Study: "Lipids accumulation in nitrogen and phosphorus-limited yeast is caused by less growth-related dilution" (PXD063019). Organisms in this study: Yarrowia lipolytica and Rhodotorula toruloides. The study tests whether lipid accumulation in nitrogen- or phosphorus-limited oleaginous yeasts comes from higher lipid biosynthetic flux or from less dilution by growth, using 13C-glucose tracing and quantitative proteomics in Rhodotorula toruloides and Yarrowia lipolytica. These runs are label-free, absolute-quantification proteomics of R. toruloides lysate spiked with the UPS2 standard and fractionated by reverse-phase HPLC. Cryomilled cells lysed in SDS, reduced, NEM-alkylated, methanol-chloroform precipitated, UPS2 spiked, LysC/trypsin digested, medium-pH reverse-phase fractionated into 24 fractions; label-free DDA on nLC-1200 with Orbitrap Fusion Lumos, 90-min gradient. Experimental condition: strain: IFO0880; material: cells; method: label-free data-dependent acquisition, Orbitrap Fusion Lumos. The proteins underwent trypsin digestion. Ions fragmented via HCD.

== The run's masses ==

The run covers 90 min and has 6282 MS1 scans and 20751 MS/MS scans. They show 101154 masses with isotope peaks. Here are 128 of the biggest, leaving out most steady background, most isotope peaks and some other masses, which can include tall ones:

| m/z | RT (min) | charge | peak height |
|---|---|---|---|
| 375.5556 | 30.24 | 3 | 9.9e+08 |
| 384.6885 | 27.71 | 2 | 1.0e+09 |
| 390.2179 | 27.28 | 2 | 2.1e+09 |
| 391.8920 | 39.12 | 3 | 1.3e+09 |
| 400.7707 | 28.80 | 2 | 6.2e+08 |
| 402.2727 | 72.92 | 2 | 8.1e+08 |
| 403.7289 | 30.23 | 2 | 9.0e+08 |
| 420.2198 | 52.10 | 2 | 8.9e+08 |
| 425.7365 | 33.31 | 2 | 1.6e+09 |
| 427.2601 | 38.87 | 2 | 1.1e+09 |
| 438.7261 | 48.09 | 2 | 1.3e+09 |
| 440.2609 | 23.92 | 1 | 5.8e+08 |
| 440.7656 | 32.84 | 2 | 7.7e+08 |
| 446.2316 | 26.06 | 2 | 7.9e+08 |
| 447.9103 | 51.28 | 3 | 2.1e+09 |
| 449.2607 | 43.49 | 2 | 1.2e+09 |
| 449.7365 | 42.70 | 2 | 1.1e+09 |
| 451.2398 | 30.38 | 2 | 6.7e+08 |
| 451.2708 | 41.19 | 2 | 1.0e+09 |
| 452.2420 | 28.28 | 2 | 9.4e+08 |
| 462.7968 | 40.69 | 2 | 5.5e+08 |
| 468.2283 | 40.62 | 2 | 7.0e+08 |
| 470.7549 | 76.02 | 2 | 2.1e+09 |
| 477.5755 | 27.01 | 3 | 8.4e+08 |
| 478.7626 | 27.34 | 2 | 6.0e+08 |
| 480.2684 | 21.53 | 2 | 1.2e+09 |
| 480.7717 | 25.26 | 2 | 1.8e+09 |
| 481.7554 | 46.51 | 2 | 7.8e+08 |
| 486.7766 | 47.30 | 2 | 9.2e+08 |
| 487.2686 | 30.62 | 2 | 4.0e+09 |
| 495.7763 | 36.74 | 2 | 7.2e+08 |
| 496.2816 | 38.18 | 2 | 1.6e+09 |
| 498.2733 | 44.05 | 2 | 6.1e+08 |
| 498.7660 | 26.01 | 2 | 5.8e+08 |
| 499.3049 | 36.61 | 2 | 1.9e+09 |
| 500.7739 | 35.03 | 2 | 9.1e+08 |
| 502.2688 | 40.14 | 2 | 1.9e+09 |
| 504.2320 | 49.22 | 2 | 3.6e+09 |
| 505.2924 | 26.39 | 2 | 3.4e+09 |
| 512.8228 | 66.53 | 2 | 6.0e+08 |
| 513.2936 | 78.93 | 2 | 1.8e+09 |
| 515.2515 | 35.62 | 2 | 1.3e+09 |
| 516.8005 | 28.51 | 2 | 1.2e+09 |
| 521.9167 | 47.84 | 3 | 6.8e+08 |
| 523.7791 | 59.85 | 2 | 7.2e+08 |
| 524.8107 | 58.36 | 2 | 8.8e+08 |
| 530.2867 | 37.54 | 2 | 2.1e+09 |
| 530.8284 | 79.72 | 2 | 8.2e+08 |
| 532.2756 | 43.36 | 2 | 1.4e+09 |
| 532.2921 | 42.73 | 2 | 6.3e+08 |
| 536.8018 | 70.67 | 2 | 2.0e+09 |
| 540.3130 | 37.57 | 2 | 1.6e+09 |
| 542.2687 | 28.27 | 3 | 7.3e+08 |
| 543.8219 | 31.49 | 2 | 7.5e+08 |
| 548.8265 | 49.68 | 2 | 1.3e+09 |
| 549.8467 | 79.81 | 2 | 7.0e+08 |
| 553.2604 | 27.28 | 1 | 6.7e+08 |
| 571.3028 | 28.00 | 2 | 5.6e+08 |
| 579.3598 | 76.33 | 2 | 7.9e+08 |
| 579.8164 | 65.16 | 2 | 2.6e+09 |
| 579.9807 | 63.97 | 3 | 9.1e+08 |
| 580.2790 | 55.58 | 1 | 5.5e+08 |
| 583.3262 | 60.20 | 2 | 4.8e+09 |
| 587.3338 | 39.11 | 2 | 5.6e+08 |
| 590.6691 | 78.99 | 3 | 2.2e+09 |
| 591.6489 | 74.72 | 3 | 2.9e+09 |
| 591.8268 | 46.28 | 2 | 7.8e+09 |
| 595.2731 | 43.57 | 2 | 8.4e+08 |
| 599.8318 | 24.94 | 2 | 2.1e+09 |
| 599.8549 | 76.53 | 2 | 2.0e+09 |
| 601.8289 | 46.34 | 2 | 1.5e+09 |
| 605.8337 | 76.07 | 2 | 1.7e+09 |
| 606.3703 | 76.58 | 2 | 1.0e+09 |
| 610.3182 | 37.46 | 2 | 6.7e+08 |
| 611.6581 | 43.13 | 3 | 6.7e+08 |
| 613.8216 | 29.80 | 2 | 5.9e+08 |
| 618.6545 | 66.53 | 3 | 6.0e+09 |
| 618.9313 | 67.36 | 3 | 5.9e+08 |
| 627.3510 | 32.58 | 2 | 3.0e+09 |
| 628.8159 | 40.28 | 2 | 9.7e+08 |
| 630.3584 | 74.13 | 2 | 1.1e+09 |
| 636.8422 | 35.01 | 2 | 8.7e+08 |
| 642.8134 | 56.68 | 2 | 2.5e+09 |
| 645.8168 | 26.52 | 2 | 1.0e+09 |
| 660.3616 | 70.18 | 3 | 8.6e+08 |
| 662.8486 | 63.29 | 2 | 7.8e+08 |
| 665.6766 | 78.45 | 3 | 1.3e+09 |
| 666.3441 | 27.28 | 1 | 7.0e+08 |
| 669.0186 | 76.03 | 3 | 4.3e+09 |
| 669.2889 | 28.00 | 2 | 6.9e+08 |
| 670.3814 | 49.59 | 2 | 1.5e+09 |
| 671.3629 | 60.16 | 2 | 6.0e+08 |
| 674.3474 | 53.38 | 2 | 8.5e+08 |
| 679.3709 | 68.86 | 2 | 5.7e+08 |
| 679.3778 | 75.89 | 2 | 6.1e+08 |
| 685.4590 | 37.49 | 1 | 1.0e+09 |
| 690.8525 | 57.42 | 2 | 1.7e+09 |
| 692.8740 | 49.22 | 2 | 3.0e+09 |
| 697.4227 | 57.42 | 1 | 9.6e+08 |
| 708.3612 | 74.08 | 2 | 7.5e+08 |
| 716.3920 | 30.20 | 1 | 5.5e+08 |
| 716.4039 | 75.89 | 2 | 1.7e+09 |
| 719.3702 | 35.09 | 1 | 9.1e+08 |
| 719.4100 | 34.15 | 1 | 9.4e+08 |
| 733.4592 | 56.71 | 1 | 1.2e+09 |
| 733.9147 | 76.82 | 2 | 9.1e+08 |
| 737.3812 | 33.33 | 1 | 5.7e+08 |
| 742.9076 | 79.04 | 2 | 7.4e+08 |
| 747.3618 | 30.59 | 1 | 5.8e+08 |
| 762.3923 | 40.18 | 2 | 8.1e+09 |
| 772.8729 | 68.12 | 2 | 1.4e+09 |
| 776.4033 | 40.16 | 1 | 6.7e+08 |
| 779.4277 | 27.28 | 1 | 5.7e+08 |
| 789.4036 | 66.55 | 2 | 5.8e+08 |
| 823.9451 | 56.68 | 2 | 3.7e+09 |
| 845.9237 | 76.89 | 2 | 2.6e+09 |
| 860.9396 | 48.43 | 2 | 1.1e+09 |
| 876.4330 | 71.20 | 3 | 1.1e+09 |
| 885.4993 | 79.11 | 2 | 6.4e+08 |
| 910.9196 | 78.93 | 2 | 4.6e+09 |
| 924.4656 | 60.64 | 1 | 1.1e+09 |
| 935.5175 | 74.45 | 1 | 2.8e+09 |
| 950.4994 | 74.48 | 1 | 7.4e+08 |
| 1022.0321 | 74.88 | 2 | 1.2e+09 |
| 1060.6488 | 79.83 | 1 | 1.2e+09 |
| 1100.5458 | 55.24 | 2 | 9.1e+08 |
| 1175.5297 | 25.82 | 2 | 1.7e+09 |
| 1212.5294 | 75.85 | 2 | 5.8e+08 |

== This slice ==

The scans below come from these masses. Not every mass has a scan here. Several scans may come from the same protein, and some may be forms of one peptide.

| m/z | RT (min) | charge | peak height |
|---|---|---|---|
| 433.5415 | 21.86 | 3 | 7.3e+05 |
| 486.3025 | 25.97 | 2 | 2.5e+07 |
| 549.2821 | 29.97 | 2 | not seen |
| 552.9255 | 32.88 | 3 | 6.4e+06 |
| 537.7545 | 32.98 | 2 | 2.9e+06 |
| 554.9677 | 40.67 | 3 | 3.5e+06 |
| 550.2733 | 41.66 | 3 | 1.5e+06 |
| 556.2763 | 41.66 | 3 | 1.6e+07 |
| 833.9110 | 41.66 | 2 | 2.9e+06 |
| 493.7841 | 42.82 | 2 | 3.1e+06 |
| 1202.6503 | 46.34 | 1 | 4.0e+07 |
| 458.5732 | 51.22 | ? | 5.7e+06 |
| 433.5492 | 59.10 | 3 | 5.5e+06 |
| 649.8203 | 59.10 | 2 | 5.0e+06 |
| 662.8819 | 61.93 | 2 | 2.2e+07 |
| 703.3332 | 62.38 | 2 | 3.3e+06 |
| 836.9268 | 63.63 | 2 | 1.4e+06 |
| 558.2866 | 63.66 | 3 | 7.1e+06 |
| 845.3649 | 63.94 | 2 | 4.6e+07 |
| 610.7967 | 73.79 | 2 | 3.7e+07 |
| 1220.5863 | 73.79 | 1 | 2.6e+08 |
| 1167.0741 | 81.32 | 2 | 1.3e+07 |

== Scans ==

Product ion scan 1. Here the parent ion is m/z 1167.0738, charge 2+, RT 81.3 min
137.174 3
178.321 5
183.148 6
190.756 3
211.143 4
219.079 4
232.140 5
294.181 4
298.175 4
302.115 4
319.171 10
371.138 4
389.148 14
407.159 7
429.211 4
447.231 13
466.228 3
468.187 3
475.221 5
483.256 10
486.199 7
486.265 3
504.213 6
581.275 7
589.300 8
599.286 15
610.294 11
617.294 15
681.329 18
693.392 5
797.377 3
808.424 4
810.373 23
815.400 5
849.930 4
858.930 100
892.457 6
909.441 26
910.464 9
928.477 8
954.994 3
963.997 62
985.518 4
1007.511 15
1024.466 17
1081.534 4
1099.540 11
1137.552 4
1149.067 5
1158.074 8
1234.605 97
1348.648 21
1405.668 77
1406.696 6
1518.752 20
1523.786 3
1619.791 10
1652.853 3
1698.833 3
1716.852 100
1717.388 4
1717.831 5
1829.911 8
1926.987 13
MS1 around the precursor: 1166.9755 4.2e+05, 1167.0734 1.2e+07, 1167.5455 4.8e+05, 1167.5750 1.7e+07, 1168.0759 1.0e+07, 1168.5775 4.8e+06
Peak annotations: 232.140 [y2 +GR] | 319.171 [y3 +S] | 447.231 [y4 +Q] | 610.294 [y5 +Y] | 681.329 [y6 +A] | 810.373 [y7 +E] | 909.441 [y8 +V] | 1024.466 [y9 +D] | 1137.552 [y10 +L] | 1234.605 [y11 +P] | 1348.648 [y12 +N] | 1405.668 [y13 +G] | 1518.752 [y14 +L] | 1619.791 [y15 +T] | 1716.852 [y16 +P] | 858.930 [y16^2] | 1926.987 [y18 +PL] | 963.997 [y18^2] | 1007.511 [y19^2 +S] | 219.079 [b2 +MS] | 407.159 [b4 +TS] | 504.213 [b5 +P] | 617.294 [b6 +L] | 815.400 [b8 +PT] | 928.477 [b9 +L] | 1099.540 [b11 +GN] | 1523.786 [b15] | 1698.833 [y16-H2O] | 849.930 [y16-H2O^2] | 954.994 [y18-H2O^2] | 302.115 [b3-H2O] | 389.148 [b4-H2O] | 486.199 [b5-H2O] | 599.286 [b6-H2O] | 797.377 [b8-H2O] | 910.464 [b9-H2O] | 1081.534 [b11-H2O] | 1406.696 [b14-H2O] | 589.300 [a6] | 1158.074 [prec-H2O^2] | 183.148 [PL-CO internal] | 211.143 [PL internal] | 298.175 [SPL internal] | 483.256 [PTLGN internal]
Match: MSTSPLPTLGNPLDVEAYQSGR, 99%
From: Uncharacterized protein (FGENESH: predicted gene_9.184, A0A0K3CJY8)

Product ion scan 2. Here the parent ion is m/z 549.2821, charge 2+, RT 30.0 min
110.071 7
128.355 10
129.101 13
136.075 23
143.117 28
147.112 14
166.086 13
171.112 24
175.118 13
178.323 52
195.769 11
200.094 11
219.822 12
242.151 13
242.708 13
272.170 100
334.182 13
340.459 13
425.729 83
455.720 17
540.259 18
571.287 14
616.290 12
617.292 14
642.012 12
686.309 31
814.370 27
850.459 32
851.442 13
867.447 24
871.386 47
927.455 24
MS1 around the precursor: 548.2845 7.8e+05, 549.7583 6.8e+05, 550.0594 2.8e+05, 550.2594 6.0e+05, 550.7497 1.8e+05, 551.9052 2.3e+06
Peak annotations: 175.118 [y1 +R] | 272.170 [y2 +P] | 571.287 [y5 +SPD] | 686.309 [y6 +D] | 814.370 [y7 +Q] | 927.455 [y8 +L] | 171.112 [b2 +AV] | 455.720 [y8-NH3^2] | 143.117 [a2]
Match: AVLQDSPDPR, 99%
From: BY PROTMAP: gi|647397490|emb|CDR40527.1| RHTO0S05e04566g1_1 [Rhodosporidium toruloides] (FGENESH: predicted gene_6.354, A0A0K3CK21)

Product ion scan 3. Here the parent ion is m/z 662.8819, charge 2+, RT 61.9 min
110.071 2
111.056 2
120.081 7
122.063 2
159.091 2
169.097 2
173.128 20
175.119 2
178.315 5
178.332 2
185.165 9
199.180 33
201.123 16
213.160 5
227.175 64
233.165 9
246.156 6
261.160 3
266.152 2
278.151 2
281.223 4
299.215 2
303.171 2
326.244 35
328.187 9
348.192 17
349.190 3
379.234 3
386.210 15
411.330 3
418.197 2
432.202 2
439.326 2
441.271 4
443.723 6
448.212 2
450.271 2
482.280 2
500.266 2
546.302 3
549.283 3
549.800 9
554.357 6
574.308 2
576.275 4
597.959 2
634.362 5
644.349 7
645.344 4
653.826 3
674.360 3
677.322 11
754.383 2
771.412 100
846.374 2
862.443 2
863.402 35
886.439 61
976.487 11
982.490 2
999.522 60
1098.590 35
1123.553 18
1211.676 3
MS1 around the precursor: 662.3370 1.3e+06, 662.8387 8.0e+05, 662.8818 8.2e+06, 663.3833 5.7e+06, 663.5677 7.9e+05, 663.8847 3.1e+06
Peak annotations: 175.119 [y1 +R] | 546.302 [y5] | 674.360 [y6 +Q] | 771.412 [y7 +P] | 386.210 [y7^2] | 886.439 [y8 +D] | 443.723 [y8^2] | 999.522 [y9 +I] | 500.266 [y9^2] | 1098.590 [y10 +V] | 549.800 [y10^2] | 1211.676 [y11 +L] | 227.175 [b2 +LL] | 326.244 [b3 +V] | 439.326 [b4 +I] | 554.357 [b5 +D] | 754.383 [y7-NH3] | 982.490 [y9-NH3] | 199.180 [a2] | 411.330 [a4] | 173.128 [SL-CO internal] | 185.165 [LV-CO internal] | 201.123 [SL internal] | 213.160 [LV internal] | 328.187 [VID internal] | 441.271 [LVID internal]
Match: LLVIDPQNGSLR, 99%
From: RNA helicase (FGENESH: predicted gene_5.250, A0A0K3CAT6)

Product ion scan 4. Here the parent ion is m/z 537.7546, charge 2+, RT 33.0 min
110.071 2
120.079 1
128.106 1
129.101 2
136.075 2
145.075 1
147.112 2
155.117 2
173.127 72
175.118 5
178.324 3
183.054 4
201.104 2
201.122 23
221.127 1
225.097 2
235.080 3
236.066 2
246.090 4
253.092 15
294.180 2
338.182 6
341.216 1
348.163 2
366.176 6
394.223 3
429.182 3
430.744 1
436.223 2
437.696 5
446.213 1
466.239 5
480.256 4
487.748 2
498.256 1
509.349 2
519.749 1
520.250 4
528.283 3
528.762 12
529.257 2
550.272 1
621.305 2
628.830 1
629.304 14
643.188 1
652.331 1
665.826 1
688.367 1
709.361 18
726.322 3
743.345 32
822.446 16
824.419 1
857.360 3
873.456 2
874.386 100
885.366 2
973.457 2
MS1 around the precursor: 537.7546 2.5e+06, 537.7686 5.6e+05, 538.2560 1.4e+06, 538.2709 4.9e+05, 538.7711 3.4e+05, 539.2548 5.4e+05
Peak annotations: 175.118 [y1 +R] | 338.182 [y2 +Y] | 466.239 [y3 +Q] | 629.304 [y4 +Y] | 743.345 [y5 +N] | 874.386 [y6 +M] | 437.696 [y6^2] | 973.457 [y7 +V] | 201.122 [b2 +TV] | 726.322 [y5-NH3] | 857.360 [y6-NH3] | 429.182 [b4-NH3] | 173.127 [a2] | 246.090 [MN internal] | 136.075 [imm. Y]
Match: TVMNYQYR, 99%
From: Mitochondrial carrier protein (Rt10032_c08g3551, A0A511KJ96)

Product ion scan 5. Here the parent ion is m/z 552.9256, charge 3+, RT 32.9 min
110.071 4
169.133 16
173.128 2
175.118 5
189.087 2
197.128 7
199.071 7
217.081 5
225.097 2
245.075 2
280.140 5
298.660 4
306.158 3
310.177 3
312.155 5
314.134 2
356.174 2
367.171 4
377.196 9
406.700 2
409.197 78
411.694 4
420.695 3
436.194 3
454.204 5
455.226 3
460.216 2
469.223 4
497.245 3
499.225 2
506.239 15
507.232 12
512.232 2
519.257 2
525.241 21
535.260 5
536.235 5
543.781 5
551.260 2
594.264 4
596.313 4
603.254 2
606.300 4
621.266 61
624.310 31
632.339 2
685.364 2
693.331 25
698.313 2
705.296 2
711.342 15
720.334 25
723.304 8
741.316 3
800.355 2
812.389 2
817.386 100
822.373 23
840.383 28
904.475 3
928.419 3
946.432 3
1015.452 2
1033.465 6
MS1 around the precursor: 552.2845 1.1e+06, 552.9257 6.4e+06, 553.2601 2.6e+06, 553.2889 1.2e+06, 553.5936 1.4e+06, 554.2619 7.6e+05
Peak annotations: 175.118 [y1 +R] | 306.158 [y2 +M] | 377.196 [y3 +A] | 506.239 [y4 +E] | 621.266 [y5 +D] | 720.334 [y6 +V] | 817.386 [y7 +P] | 409.197 [y7^2] | 946.432 [y8 +E] | 1033.465 [y9 +S] | 280.140 [b3 +AAH] | 367.171 [b4 +S] | 454.204 [b5 +S] | 525.241 [b6 +A] | 624.310 [b7 +V] | 711.342 [b8 +S] | 356.174 [b8^2] | 840.383 [b9 +E] | 420.695 [b9^2] | 469.223 [b10^2 +P] | 603.254 [y5-H2O] | 800.355 [y7-NH3] | 928.419 [y8-H2O] | 1015.452 [y9-H2O] | 436.194 [b5-H2O] | 507.232 [b6-H2O] | 606.300 [b7-H2O] | 693.331 [b8-H2O] | 822.373 [b9-H2O] | 411.694 [b9-H2O^2] | 460.216 [b10-H2O^2] | 497.245 [a6] | 596.313 [a7] | 812.389 [a9] | 169.133 [PV-CO internal] | 189.087 [SE-CO internal] | 197.128 [PV internal] | 199.071 [SE-H2O internal] | 217.081 [SE internal] | 225.097 [HS internal] | 245.075 [DE internal] | 312.155 [PVD internal] | 314.134 [SEP internal] | 512.232 [PVDEA internal] | 110.071 [imm. H]
Match: AAHSSAVSEPVDEAMR, 99%
From: BY PROTMAP: gi|647397490|emb|CDR40527.1| RHTO0S05e04566g1_1 [Rhodosporidium toruloides] (FGENESH: predicted gene_6.354, A0A0K3CK21)

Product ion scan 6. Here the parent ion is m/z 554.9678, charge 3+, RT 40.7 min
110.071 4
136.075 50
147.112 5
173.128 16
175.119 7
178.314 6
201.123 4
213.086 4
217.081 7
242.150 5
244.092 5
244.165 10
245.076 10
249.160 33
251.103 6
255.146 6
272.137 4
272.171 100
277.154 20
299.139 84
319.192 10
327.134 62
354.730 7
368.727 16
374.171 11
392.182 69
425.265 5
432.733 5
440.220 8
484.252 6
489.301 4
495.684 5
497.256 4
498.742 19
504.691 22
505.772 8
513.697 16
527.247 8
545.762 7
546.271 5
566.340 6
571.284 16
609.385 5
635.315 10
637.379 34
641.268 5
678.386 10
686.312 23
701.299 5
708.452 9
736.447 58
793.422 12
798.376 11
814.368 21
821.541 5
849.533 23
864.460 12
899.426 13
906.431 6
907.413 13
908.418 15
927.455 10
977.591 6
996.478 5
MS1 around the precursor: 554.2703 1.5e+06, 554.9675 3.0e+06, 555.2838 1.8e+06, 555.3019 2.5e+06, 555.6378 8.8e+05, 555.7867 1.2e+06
Compared with scan 2, the neutral mass is about 565.33 Da heavier. Shared peaks include scan 2's y1, y2, y5, y6, y7 and y8. Moved by the same mass: that scan's b2 to 736.447 (b7 here).
Peak annotations: 175.119 [y1 +R] | 272.171 [y2 +P] | 484.252 [y4 +PD] | 571.284 [y5 +S] | 686.312 [y6 +D] | 814.368 [y7 +Q] | 927.455 [y8 +L] | 566.340 [b5] | 637.379 [b6 +A] | 319.192 [b6^2] | 736.447 [b7 +V] | 368.727 [b7^2] | 849.533 [b8 +L] | 425.265 [b8^2] | 977.591 [b9 +Q] | 489.301 [b9^2] | 255.146 [y2-NH3] | 609.385 [a6] | 708.452 [a7] | 821.541 [a8]
Match: LARPQAVLQDSPDPR, 99%
From: BY PROTMAP: gi|647397490|emb|CDR40527.1| RHTO0S05e04566g1_1 [Rhodosporidium toruloides] (FGENESH: predicted gene_6.354, A0A0K3CK21)

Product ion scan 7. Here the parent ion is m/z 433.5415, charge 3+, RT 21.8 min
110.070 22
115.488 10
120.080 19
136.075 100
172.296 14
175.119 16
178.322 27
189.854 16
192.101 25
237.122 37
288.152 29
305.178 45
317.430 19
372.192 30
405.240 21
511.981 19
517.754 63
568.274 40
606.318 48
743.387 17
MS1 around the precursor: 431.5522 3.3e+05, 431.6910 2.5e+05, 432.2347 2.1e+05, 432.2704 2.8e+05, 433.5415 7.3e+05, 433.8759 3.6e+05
Peak annotations: 175.119 [y1 +R] | 606.318 [y6] | 372.192 [y7^2 +H] | 517.754 [y10^2 +GFS] | 568.274 [y11^2 +T] | 237.122 [a2] | 288.152 [STV internal] | 110.070 [imm. H] | 120.080 [imm. F] | 136.075 [imm. Y]
Match: YTGFSHGSTVSR, 90%
From: Salivary gland secretion 1 (FGENESH: predicted gene_1.611, A0A0K3C8C9)

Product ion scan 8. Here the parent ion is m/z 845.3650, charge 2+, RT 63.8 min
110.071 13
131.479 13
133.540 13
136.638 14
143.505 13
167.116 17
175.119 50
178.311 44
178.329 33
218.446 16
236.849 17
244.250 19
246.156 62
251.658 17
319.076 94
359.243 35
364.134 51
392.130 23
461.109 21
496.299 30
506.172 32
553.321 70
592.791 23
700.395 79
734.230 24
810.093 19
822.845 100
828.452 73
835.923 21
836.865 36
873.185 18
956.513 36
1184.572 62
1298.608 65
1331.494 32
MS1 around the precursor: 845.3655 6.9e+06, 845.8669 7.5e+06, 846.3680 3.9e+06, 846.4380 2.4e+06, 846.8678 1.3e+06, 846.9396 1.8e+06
Peak annotations: 175.119 [y1 +R] | 246.156 [y2 +A] | 359.243 [y3 +I] | 496.299 [y4 +H] | 553.321 [y5 +G] | 700.395 [y6 +F] | 828.452 [y7 +Q] | 956.513 [y8 +Q] | 1184.572 [y9 +C[Nethylmaleimide]] | 592.791 [y9^2] | 1298.608 [y10 +N] | 392.130 [b2 +C[Nethylmaleimide]Y] | 506.172 [b3 +N] | 734.230 [b4 +C[Nethylmaleimide]] | 1331.494 [b9] | 364.134 [a2] | 836.865 [prec-NH3^2] | 110.071 [imm. H]
Match: C[Nethylmaleimide]YNC[Nethylmaleimide]QQFGHIAR, 99%
From: BY PROTMAP: gi|647395273|emb|CDR36563.1| RHTO0S02e03840g1_1 [Rhodosporidium toruloides] (FGENESH: predicted gene_8.389, A0A0K3CI80)

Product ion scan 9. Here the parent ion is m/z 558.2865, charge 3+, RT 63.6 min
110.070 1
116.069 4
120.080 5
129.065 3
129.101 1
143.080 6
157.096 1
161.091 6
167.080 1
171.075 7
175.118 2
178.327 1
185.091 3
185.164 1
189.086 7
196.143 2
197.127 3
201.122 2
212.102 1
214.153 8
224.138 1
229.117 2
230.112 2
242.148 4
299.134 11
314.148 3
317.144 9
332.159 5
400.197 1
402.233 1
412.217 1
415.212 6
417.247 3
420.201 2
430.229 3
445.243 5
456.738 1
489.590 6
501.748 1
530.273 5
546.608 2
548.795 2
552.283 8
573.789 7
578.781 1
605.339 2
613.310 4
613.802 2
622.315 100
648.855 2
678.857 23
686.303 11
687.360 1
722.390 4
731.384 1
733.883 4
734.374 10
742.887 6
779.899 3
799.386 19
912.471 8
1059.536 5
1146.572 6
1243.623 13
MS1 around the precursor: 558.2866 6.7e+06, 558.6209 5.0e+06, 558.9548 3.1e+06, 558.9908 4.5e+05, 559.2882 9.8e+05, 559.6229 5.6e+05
Peak annotations: 175.118 [y1 +R] | 420.201 [y3 +NM] | 686.303 [y5 +EH] | 799.386 [y6 +L] | 400.197 [y6^2] | 912.471 [y7 +I] | 456.738 [y7^2] | 1059.536 [y8 +F] | 530.273 [y8^2] | 1146.572 [y9 +S] | 573.789 [y9^2] | 1243.623 [y10 +P] | 622.315 [y10^2] | 678.857 [y11^2 +I] | 742.887 [y12^2 +Q] | 189.086 [b2 +ST] | 317.144 [b3 +Q] | 430.229 [b4 +I] | 613.310 [y10-H2O^2] | 613.802 [y10-NH3^2] | 733.883 [y12-H2O^2] | 734.374 [y12-NH3^2] | 171.075 [b2-H2O] | 299.134 [b3-H2O] | 412.217 [b4-H2O] | 161.091 [a2] | 402.233 [a4] | 552.283 [prec-H2O^3] | 157.096 [PS-CO internal] | 167.080 [PS-H2O internal] | 185.091 [PS internal] | 212.102 [TQ-H2O internal] | 214.153 [QI-CO internal] | 230.112 [TQ internal] | 242.148 [QI internal] | 314.148 [PSF-H2O internal] | 332.159 [PSF internal] | 445.243 [IPSF internal] | 110.070 [imm. H] | 120.080 [imm. F]
Match: STQIPSFILEHNMR, 99%
From: RNA helicase (FGENESH: predicted gene_5.250, A0A0K3CAT6)

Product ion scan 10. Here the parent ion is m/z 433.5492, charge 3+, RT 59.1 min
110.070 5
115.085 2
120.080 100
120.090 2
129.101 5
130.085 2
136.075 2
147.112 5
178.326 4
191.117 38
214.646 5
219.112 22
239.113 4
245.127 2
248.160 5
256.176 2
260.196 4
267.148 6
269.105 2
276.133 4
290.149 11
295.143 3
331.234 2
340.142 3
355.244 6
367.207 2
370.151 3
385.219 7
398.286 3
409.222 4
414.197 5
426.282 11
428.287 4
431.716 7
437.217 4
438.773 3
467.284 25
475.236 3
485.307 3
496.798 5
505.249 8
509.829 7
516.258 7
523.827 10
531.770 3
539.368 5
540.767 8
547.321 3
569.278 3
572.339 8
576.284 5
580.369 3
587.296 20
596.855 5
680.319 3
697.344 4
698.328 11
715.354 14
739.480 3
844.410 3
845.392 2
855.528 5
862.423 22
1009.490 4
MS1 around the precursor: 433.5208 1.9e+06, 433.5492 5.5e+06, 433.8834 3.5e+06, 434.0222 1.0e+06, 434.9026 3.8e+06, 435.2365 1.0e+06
Peak annotations: 147.112 [y1 +K] | 248.160 [y2 +T] | 385.219 [y3 +H] | 516.258 [y4 +M] | 587.296 [y5 +A] | 715.354 [y6 +Q] | 862.423 [y7 +F] | 431.716 [y7^2] | 1009.490 [y8 +F] | 505.249 [y8^2] | 540.767 [y9^2 +A] | 576.284 [y10^2 +A] | 219.112 [b2 +FA] | 290.149 [b3 +A] | 437.217 [b4 +F] | 129.101 [y1-H2O] | 130.085 [y1-NH3] | 367.207 [y3-H2O] | 697.344 [y6-H2O] | 698.328 [y6-NH3] | 844.410 [y7-H2O] | 845.392 [y7-NH3] | 191.117 [a2] | 409.222 [a4] | 239.113 [HT internal] | 267.148 [FF-CO internal] | 269.105 [MH internal] | 276.133 [FQ internal] | 295.143 [FF internal] | 340.142 [AMH internal] | 370.151 [MHT internal] | 110.070 [imm. H] | 120.080 [imm. F]
Match: FAAFFQAMHTK, 99%
From: RNA helicase (FGENESH: predicted gene_5.250, A0A0K3CAT6)

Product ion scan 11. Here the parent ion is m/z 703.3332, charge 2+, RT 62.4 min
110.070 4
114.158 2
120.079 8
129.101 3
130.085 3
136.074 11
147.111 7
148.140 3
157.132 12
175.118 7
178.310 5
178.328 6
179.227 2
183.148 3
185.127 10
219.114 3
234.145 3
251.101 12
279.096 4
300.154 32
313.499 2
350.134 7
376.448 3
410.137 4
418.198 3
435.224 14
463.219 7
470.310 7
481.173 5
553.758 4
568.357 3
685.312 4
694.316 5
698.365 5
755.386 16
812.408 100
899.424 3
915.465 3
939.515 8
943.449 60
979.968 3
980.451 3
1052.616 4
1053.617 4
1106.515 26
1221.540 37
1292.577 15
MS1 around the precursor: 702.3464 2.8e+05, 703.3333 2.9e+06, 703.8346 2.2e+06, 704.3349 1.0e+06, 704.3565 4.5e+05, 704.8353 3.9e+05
Peak annotations: 175.118 [y1 +R] | 470.310 [y4 +PVV] | 698.365 [y5 +C[Nethylmaleimide]] | 755.386 [y6 +G] | 812.408 [y7 +G] | 943.449 [y8 +M] | 1106.515 [y9 +Y] | 553.758 [y9^2] | 1221.540 [y10 +D] | 1292.577 [y11 +A] | 185.127 [b2 +IA] | 300.154 [b3 +D] | 463.219 [b4 +Y] | 157.132 [a2] | 435.224 [a4] | 251.101 [DY-CO internal] | 279.096 [DY internal] | 350.134 [ADY internal] | 410.137 [DYM internal] | 481.173 [ADYM internal] | 136.074 [imm. Y]
Match: IADYMGGC[Nethylmaleimide]PVVR, 99%
From: RNA helicase (FGENESH: predicted gene_5.250, A0A0K3CAT6)

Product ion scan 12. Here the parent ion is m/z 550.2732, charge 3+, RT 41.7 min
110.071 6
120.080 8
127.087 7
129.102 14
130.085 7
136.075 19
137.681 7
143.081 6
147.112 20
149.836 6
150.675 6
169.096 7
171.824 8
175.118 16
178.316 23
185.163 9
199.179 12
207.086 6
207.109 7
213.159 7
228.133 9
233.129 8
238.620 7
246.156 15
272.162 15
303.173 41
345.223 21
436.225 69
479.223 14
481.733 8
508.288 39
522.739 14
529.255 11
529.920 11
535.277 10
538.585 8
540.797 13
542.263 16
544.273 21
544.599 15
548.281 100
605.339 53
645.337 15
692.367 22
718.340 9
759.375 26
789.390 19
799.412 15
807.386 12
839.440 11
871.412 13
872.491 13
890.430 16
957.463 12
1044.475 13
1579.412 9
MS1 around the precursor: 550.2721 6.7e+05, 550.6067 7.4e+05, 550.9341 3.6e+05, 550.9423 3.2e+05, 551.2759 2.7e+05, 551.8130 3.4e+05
Peak annotations: 175.118 [y1 +R] | 246.156 [y2 +A] | 345.223 [y3 +V] | 508.288 [y4 +Y] | 605.339 [y5 +P] | 303.173 [y5^2] | 692.367 [y6 +S] | 789.390 [y7 +D[Dehydrated]] | 890.430 [y8 +T] | 548.281 [b4] | 645.337 [b5 +P] | 759.375 [b6 +N] | 479.223 [b8^2 +TD[Dehydrated]] | 1044.475 [b9 +S] | 522.739 [b9^2] | 542.263 [y10-H2O^2] | 544.273 [prec-H2O^3] | 544.599 [prec-NH3^3] | 136.075 [imm. Y]
Match: YRLDPNTD[Dehydrated]SPYVAR, 55%; alternatively YRLDPNT[Dehydrated]DSPYVAR, 35%
From: RNA helicase (FGENESH: predicted gene_5.250, A0A0K3CAT6)

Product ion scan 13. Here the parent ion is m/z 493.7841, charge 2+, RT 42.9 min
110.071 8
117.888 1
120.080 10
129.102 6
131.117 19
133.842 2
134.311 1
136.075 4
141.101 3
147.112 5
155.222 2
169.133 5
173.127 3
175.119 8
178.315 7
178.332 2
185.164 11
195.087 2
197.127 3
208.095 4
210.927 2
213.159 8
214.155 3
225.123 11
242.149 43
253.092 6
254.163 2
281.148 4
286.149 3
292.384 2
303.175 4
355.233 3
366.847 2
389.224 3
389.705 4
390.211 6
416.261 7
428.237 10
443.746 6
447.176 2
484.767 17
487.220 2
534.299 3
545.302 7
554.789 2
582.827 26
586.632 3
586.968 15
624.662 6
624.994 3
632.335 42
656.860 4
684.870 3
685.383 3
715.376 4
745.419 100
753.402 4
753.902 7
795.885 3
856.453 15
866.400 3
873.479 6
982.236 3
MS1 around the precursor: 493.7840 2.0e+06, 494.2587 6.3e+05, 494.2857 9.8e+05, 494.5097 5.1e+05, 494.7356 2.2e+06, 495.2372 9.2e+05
Peak annotations: 175.119 [y1 +R] | 303.175 [y2 +Q] | 416.261 [y3 +I] | 545.302 [y4 +E] | 632.335 [y5 +S] | 745.419 [y6 +L] | 873.479 [y7 +Q] | 242.149 [b2 +LQ] | 355.233 [b3 +L] | 286.149 [y2-NH3] | 856.453 [y7-NH3] | 428.237 [y7-H2O^2] | 225.123 [b2-NH3] | 214.155 [a2]
Match: LQLSEIQR, 99%
From: RNA helicase (FGENESH: predicted gene_5.250, A0A0K3CAT6)

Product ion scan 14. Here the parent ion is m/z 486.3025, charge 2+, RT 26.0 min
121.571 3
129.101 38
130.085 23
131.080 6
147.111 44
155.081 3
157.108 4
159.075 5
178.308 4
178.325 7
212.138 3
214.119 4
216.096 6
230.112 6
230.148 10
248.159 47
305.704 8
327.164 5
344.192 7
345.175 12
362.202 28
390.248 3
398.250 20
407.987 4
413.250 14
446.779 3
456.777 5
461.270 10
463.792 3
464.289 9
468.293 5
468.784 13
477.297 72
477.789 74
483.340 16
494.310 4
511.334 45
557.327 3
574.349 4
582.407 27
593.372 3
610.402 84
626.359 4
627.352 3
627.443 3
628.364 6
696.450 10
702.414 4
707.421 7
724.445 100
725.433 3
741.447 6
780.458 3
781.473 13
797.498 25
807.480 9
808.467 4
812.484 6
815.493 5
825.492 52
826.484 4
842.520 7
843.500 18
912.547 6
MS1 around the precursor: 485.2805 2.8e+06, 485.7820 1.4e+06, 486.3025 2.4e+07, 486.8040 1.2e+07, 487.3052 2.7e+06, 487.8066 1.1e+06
Peak annotations: 147.111 [y1 +K] | 248.159 [y2 +T] | 362.202 [y3 +N] | 461.270 [y4 +V] | 574.349 [y5 +I] | 702.414 [y6 +Q] | 815.493 [y7 +L] | 398.250 [b3 +RLQ] | 511.334 [b4 +I] | 610.402 [b5 +V] | 305.704 [b5^2] | 724.445 [b6 +N] | 825.492 [b7 +T] | 413.250 [b7^2] | 129.101 [y1-H2O] | 130.085 [y1-NH3] | 230.148 [y2-H2O] | 344.192 [y3-H2O] | 345.175 [y3-NH3] | 557.327 [y5-NH3] | 494.310 [b4-NH3] | 593.372 [b5-NH3] | 707.421 [b6-NH3] | 807.480 [b7-H2O] | 808.467 [b7-NH3] | 483.340 [a4] | 582.407 [a5] | 696.450 [a6] | 797.498 [a7] | 477.297 [prec-H2O^2] | 477.789 [prec-NH3^2] | 214.119 [VN internal] | 216.096 [NT internal]
Match: RLQIVNTK, 99%
From: Autophagy-related protein 18 (Rt10032_c09g4064, A0A511KI58)

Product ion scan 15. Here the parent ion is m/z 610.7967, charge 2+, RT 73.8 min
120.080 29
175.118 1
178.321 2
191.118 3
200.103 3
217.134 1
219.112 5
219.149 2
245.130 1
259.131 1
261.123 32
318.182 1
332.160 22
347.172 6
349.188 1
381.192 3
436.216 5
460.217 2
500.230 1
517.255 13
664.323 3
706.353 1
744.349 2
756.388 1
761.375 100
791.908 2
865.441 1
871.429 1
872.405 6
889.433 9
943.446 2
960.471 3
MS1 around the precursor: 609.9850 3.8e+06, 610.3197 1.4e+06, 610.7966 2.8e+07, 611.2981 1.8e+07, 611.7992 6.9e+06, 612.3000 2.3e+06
Peak annotations: 175.118 [y1 +R] | 517.255 [y4 +PMN] | 664.323 [y5 +F] | 761.375 [y6 +P] | 381.192 [y6^2] | 889.433 [y7 +Q] | 960.471 [y8 +A] | 261.123 [b2 +[Acetyl]-AF] | 332.160 [b3 +A] | 460.217 [b4 +Q] | 500.230 [y4-NH3] | 744.349 [y6-NH3] | 872.405 [y7-NH3] | 943.446 [y8-NH3] | 191.118 [FA-CO internal] | 200.103 [AQ internal] | 217.134 [PF-CO internal] | 219.112 [FA internal] | 245.130 [PF internal] | 347.172 [FAQ internal] | 120.080 [imm. F]
Match: [Acetyl]-AFAQPFPMNR, 99%
From: BY PROTMAP: gi|647395273|emb|CDR36563.1| RHTO0S02e03840g1_1 [Rhodosporidium toruloides] (FGENESH: predicted gene_8.389, A0A0K3CI80)

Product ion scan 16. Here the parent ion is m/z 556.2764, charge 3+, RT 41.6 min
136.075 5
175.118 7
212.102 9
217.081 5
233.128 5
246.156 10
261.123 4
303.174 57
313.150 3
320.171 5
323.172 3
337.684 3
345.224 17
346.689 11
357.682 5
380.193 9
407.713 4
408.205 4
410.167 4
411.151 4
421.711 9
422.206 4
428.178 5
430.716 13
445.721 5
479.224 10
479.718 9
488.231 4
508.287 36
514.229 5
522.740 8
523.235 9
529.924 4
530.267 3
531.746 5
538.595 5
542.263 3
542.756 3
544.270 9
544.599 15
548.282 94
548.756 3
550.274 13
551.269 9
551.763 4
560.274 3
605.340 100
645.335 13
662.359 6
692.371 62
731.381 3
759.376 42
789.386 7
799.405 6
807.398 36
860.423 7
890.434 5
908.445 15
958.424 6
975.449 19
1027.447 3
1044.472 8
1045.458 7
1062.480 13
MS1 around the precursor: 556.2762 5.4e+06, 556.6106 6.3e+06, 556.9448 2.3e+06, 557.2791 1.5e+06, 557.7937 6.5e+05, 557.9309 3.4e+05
Peak annotations: 175.118 [y1 +R] | 246.156 [y2 +A] | 345.224 [y3 +V] | 508.287 [y4 +Y] | 605.340 [y5 +P] | 303.174 [y5^2] | 692.371 [y6 +S] | 346.689 [y6^2] | 807.398 [y7 +D] | 908.445 [y8 +T] | 560.274 [y10^2 +PN] | 320.171 [b2 +YR] | 548.282 [b4 +LD] | 645.335 [b5 +P] | 323.172 [b5^2] | 759.376 [b6 +N] | 380.193 [b6^2] | 860.423 [b7 +T] | 430.716 [b7^2] | 975.449 [b8 +D] | 488.231 [b8^2] | 1062.480 [b9 +S] | 531.746 [b9^2] | 337.684 [y6-H2O^2] | 789.386 [y7-H2O] | 890.434 [y8-H2O] | 445.721 [y8-H2O^2] | 551.269 [y10-H2O^2] | 551.763 [y10-NH3^2] | 530.267 [b4-H2O] | 421.711 [b7-H2O^2] | 422.206 [b7-NH3^2] | 958.424 [b8-NH3] | 479.224 [b8-H2O^2] | 479.718 [b8-NH3^2] | 1044.472 [b9-H2O] | 1045.458 [b9-NH3] | 522.740 [b9-H2O^2] | 523.235 [b9-NH3^2] | 731.381 [a6] | 550.274 [prec-H2O^3] | 212.102 [PN internal] | 217.081 [TD internal] | 233.128 [PY-CO internal] | 261.123 [PY internal] | 313.150 [PNT internal] | 428.178 [DPNT internal] | 136.075 [imm. Y]
Match: YRLDPNTDSPYVAR, 99%
From: RNA helicase (FGENESH: predicted gene_5.250, A0A0K3CAT6)

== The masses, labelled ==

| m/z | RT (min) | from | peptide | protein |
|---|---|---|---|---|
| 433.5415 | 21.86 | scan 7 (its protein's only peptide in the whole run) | YTGFSHGSTVSR | Salivary gland secretion 1 (A0A0K3C8C9) (rests on one peptide) |
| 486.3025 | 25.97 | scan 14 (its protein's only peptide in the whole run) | RLQIVNTK | Autophagy-related protein 18 (A0A511KI58) (rests on one peptide) |
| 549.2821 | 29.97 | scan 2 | AVLQDSPDPR | BY PROTMAP: gi|647397490|emb|CDR40527.1| RHTO0S05e04566g1_1 [Rhodosporidium toruloides] (A0A0K3CK21) |
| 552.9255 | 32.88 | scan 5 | AAHSSAVSEPVDEAMR | BY PROTMAP: gi|647397490|emb|CDR40527.1| RHTO0S05e04566g1_1 [Rhodosporidium toruloides] (A0A0K3CK21) |
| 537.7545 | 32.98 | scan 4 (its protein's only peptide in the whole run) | TVMNYQYR | Mitochondrial carrier protein (A0A511KJ96) (rests on one peptide) |
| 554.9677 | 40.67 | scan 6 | LARPQAVLQDSPDPR | BY PROTMAP: gi|647397490|emb|CDR40527.1| RHTO0S05e04566g1_1 [Rhodosporidium toruloides] (A0A0K3CK21) |
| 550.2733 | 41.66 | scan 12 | YRLDPNTD[Dehydrated]SPYVAR (site uncertain) | RNA helicase (A0A0K3CAT6) |
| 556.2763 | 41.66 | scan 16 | YRLDPNTDSPYVAR | RNA helicase (A0A0K3CAT6) |
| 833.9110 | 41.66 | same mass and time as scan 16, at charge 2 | YRLDPNTDSPYVAR | RNA helicase (A0A0K3CAT6) |
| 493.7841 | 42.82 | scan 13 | LQLSEIQR | RNA helicase (A0A0K3CAT6) |
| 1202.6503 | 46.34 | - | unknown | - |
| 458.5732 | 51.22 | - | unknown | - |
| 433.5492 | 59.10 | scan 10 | FAAFFQAMHTK | RNA helicase (A0A0K3CAT6) |
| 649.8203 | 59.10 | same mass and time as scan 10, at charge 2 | FAAFFQAMHTK | RNA helicase (A0A0K3CAT6) |
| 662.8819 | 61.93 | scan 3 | LLVIDPQNGSLR | RNA helicase (A0A0K3CAT6) |
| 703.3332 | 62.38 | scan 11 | IADYMGGC[Nethylmaleimide]PVVR | RNA helicase (A0A0K3CAT6) |
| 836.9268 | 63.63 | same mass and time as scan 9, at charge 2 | STQIPSFILEHNMR | RNA helicase (A0A0K3CAT6) |
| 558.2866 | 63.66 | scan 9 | STQIPSFILEHNMR | RNA helicase (A0A0K3CAT6) |
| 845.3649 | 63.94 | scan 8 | C[Nethylmaleimide]YNC[Nethylmaleimide]QQFGHIAR | BY PROTMAP: gi|647395273|emb|CDR36563.1| RHTO0S02e03840g1_1 [Rhodosporidium toruloides] (A0A0K3CI80) |
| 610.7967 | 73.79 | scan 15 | [Acetyl]-AFAQPFPMNR | BY PROTMAP: gi|647395273|emb|CDR36563.1| RHTO0S02e03840g1_1 [Rhodosporidium toruloides] (A0A0K3CI80) |
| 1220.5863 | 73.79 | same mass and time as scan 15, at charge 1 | [Acetyl]-AFAQPFPMNR | BY PROTMAP: gi|647395273|emb|CDR36563.1| RHTO0S02e03840g1_1 [Rhodosporidium toruloides] (A0A0K3CI80) |
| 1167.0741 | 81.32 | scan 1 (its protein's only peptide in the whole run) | MSTSPLPTLGNPLDVEAYQSGR | Uncharacterized protein (A0A0K3CJY8) (rests on one peptide) |

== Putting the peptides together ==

- Scans 2, 5 and 6: 3 peptides of BY PROTMAP: gi|647397490|emb|CDR40527.1| RHTO0S05e04566g1_1 [Rhodosporidium toruloides] (FGENESH: predicted gene_6.354, A0A0K3CK21). These scans cover residues 707-722 and 781-795 of its 1106 residues.
- Scans 3, 9, 10, 11, 12, 13 and 16: 6 peptides of RNA helicase (FGENESH: predicted gene_5.250, A0A0K3CAT6). These scans cover residues 323-330, 722-735, 860-871, 893-906, 1357-1368 and 1399-1409 of its 1525 residues.
- Scans 8 and 15: 2 peptides of BY PROTMAP: gi|647395273|emb|CDR36563.1| RHTO0S02e03840g1_1 [Rhodosporidium toruloides] (FGENESH: predicted gene_8.389, A0A0K3CI80). These scans cover residues 2-11 and 87-98 of its 214 residues.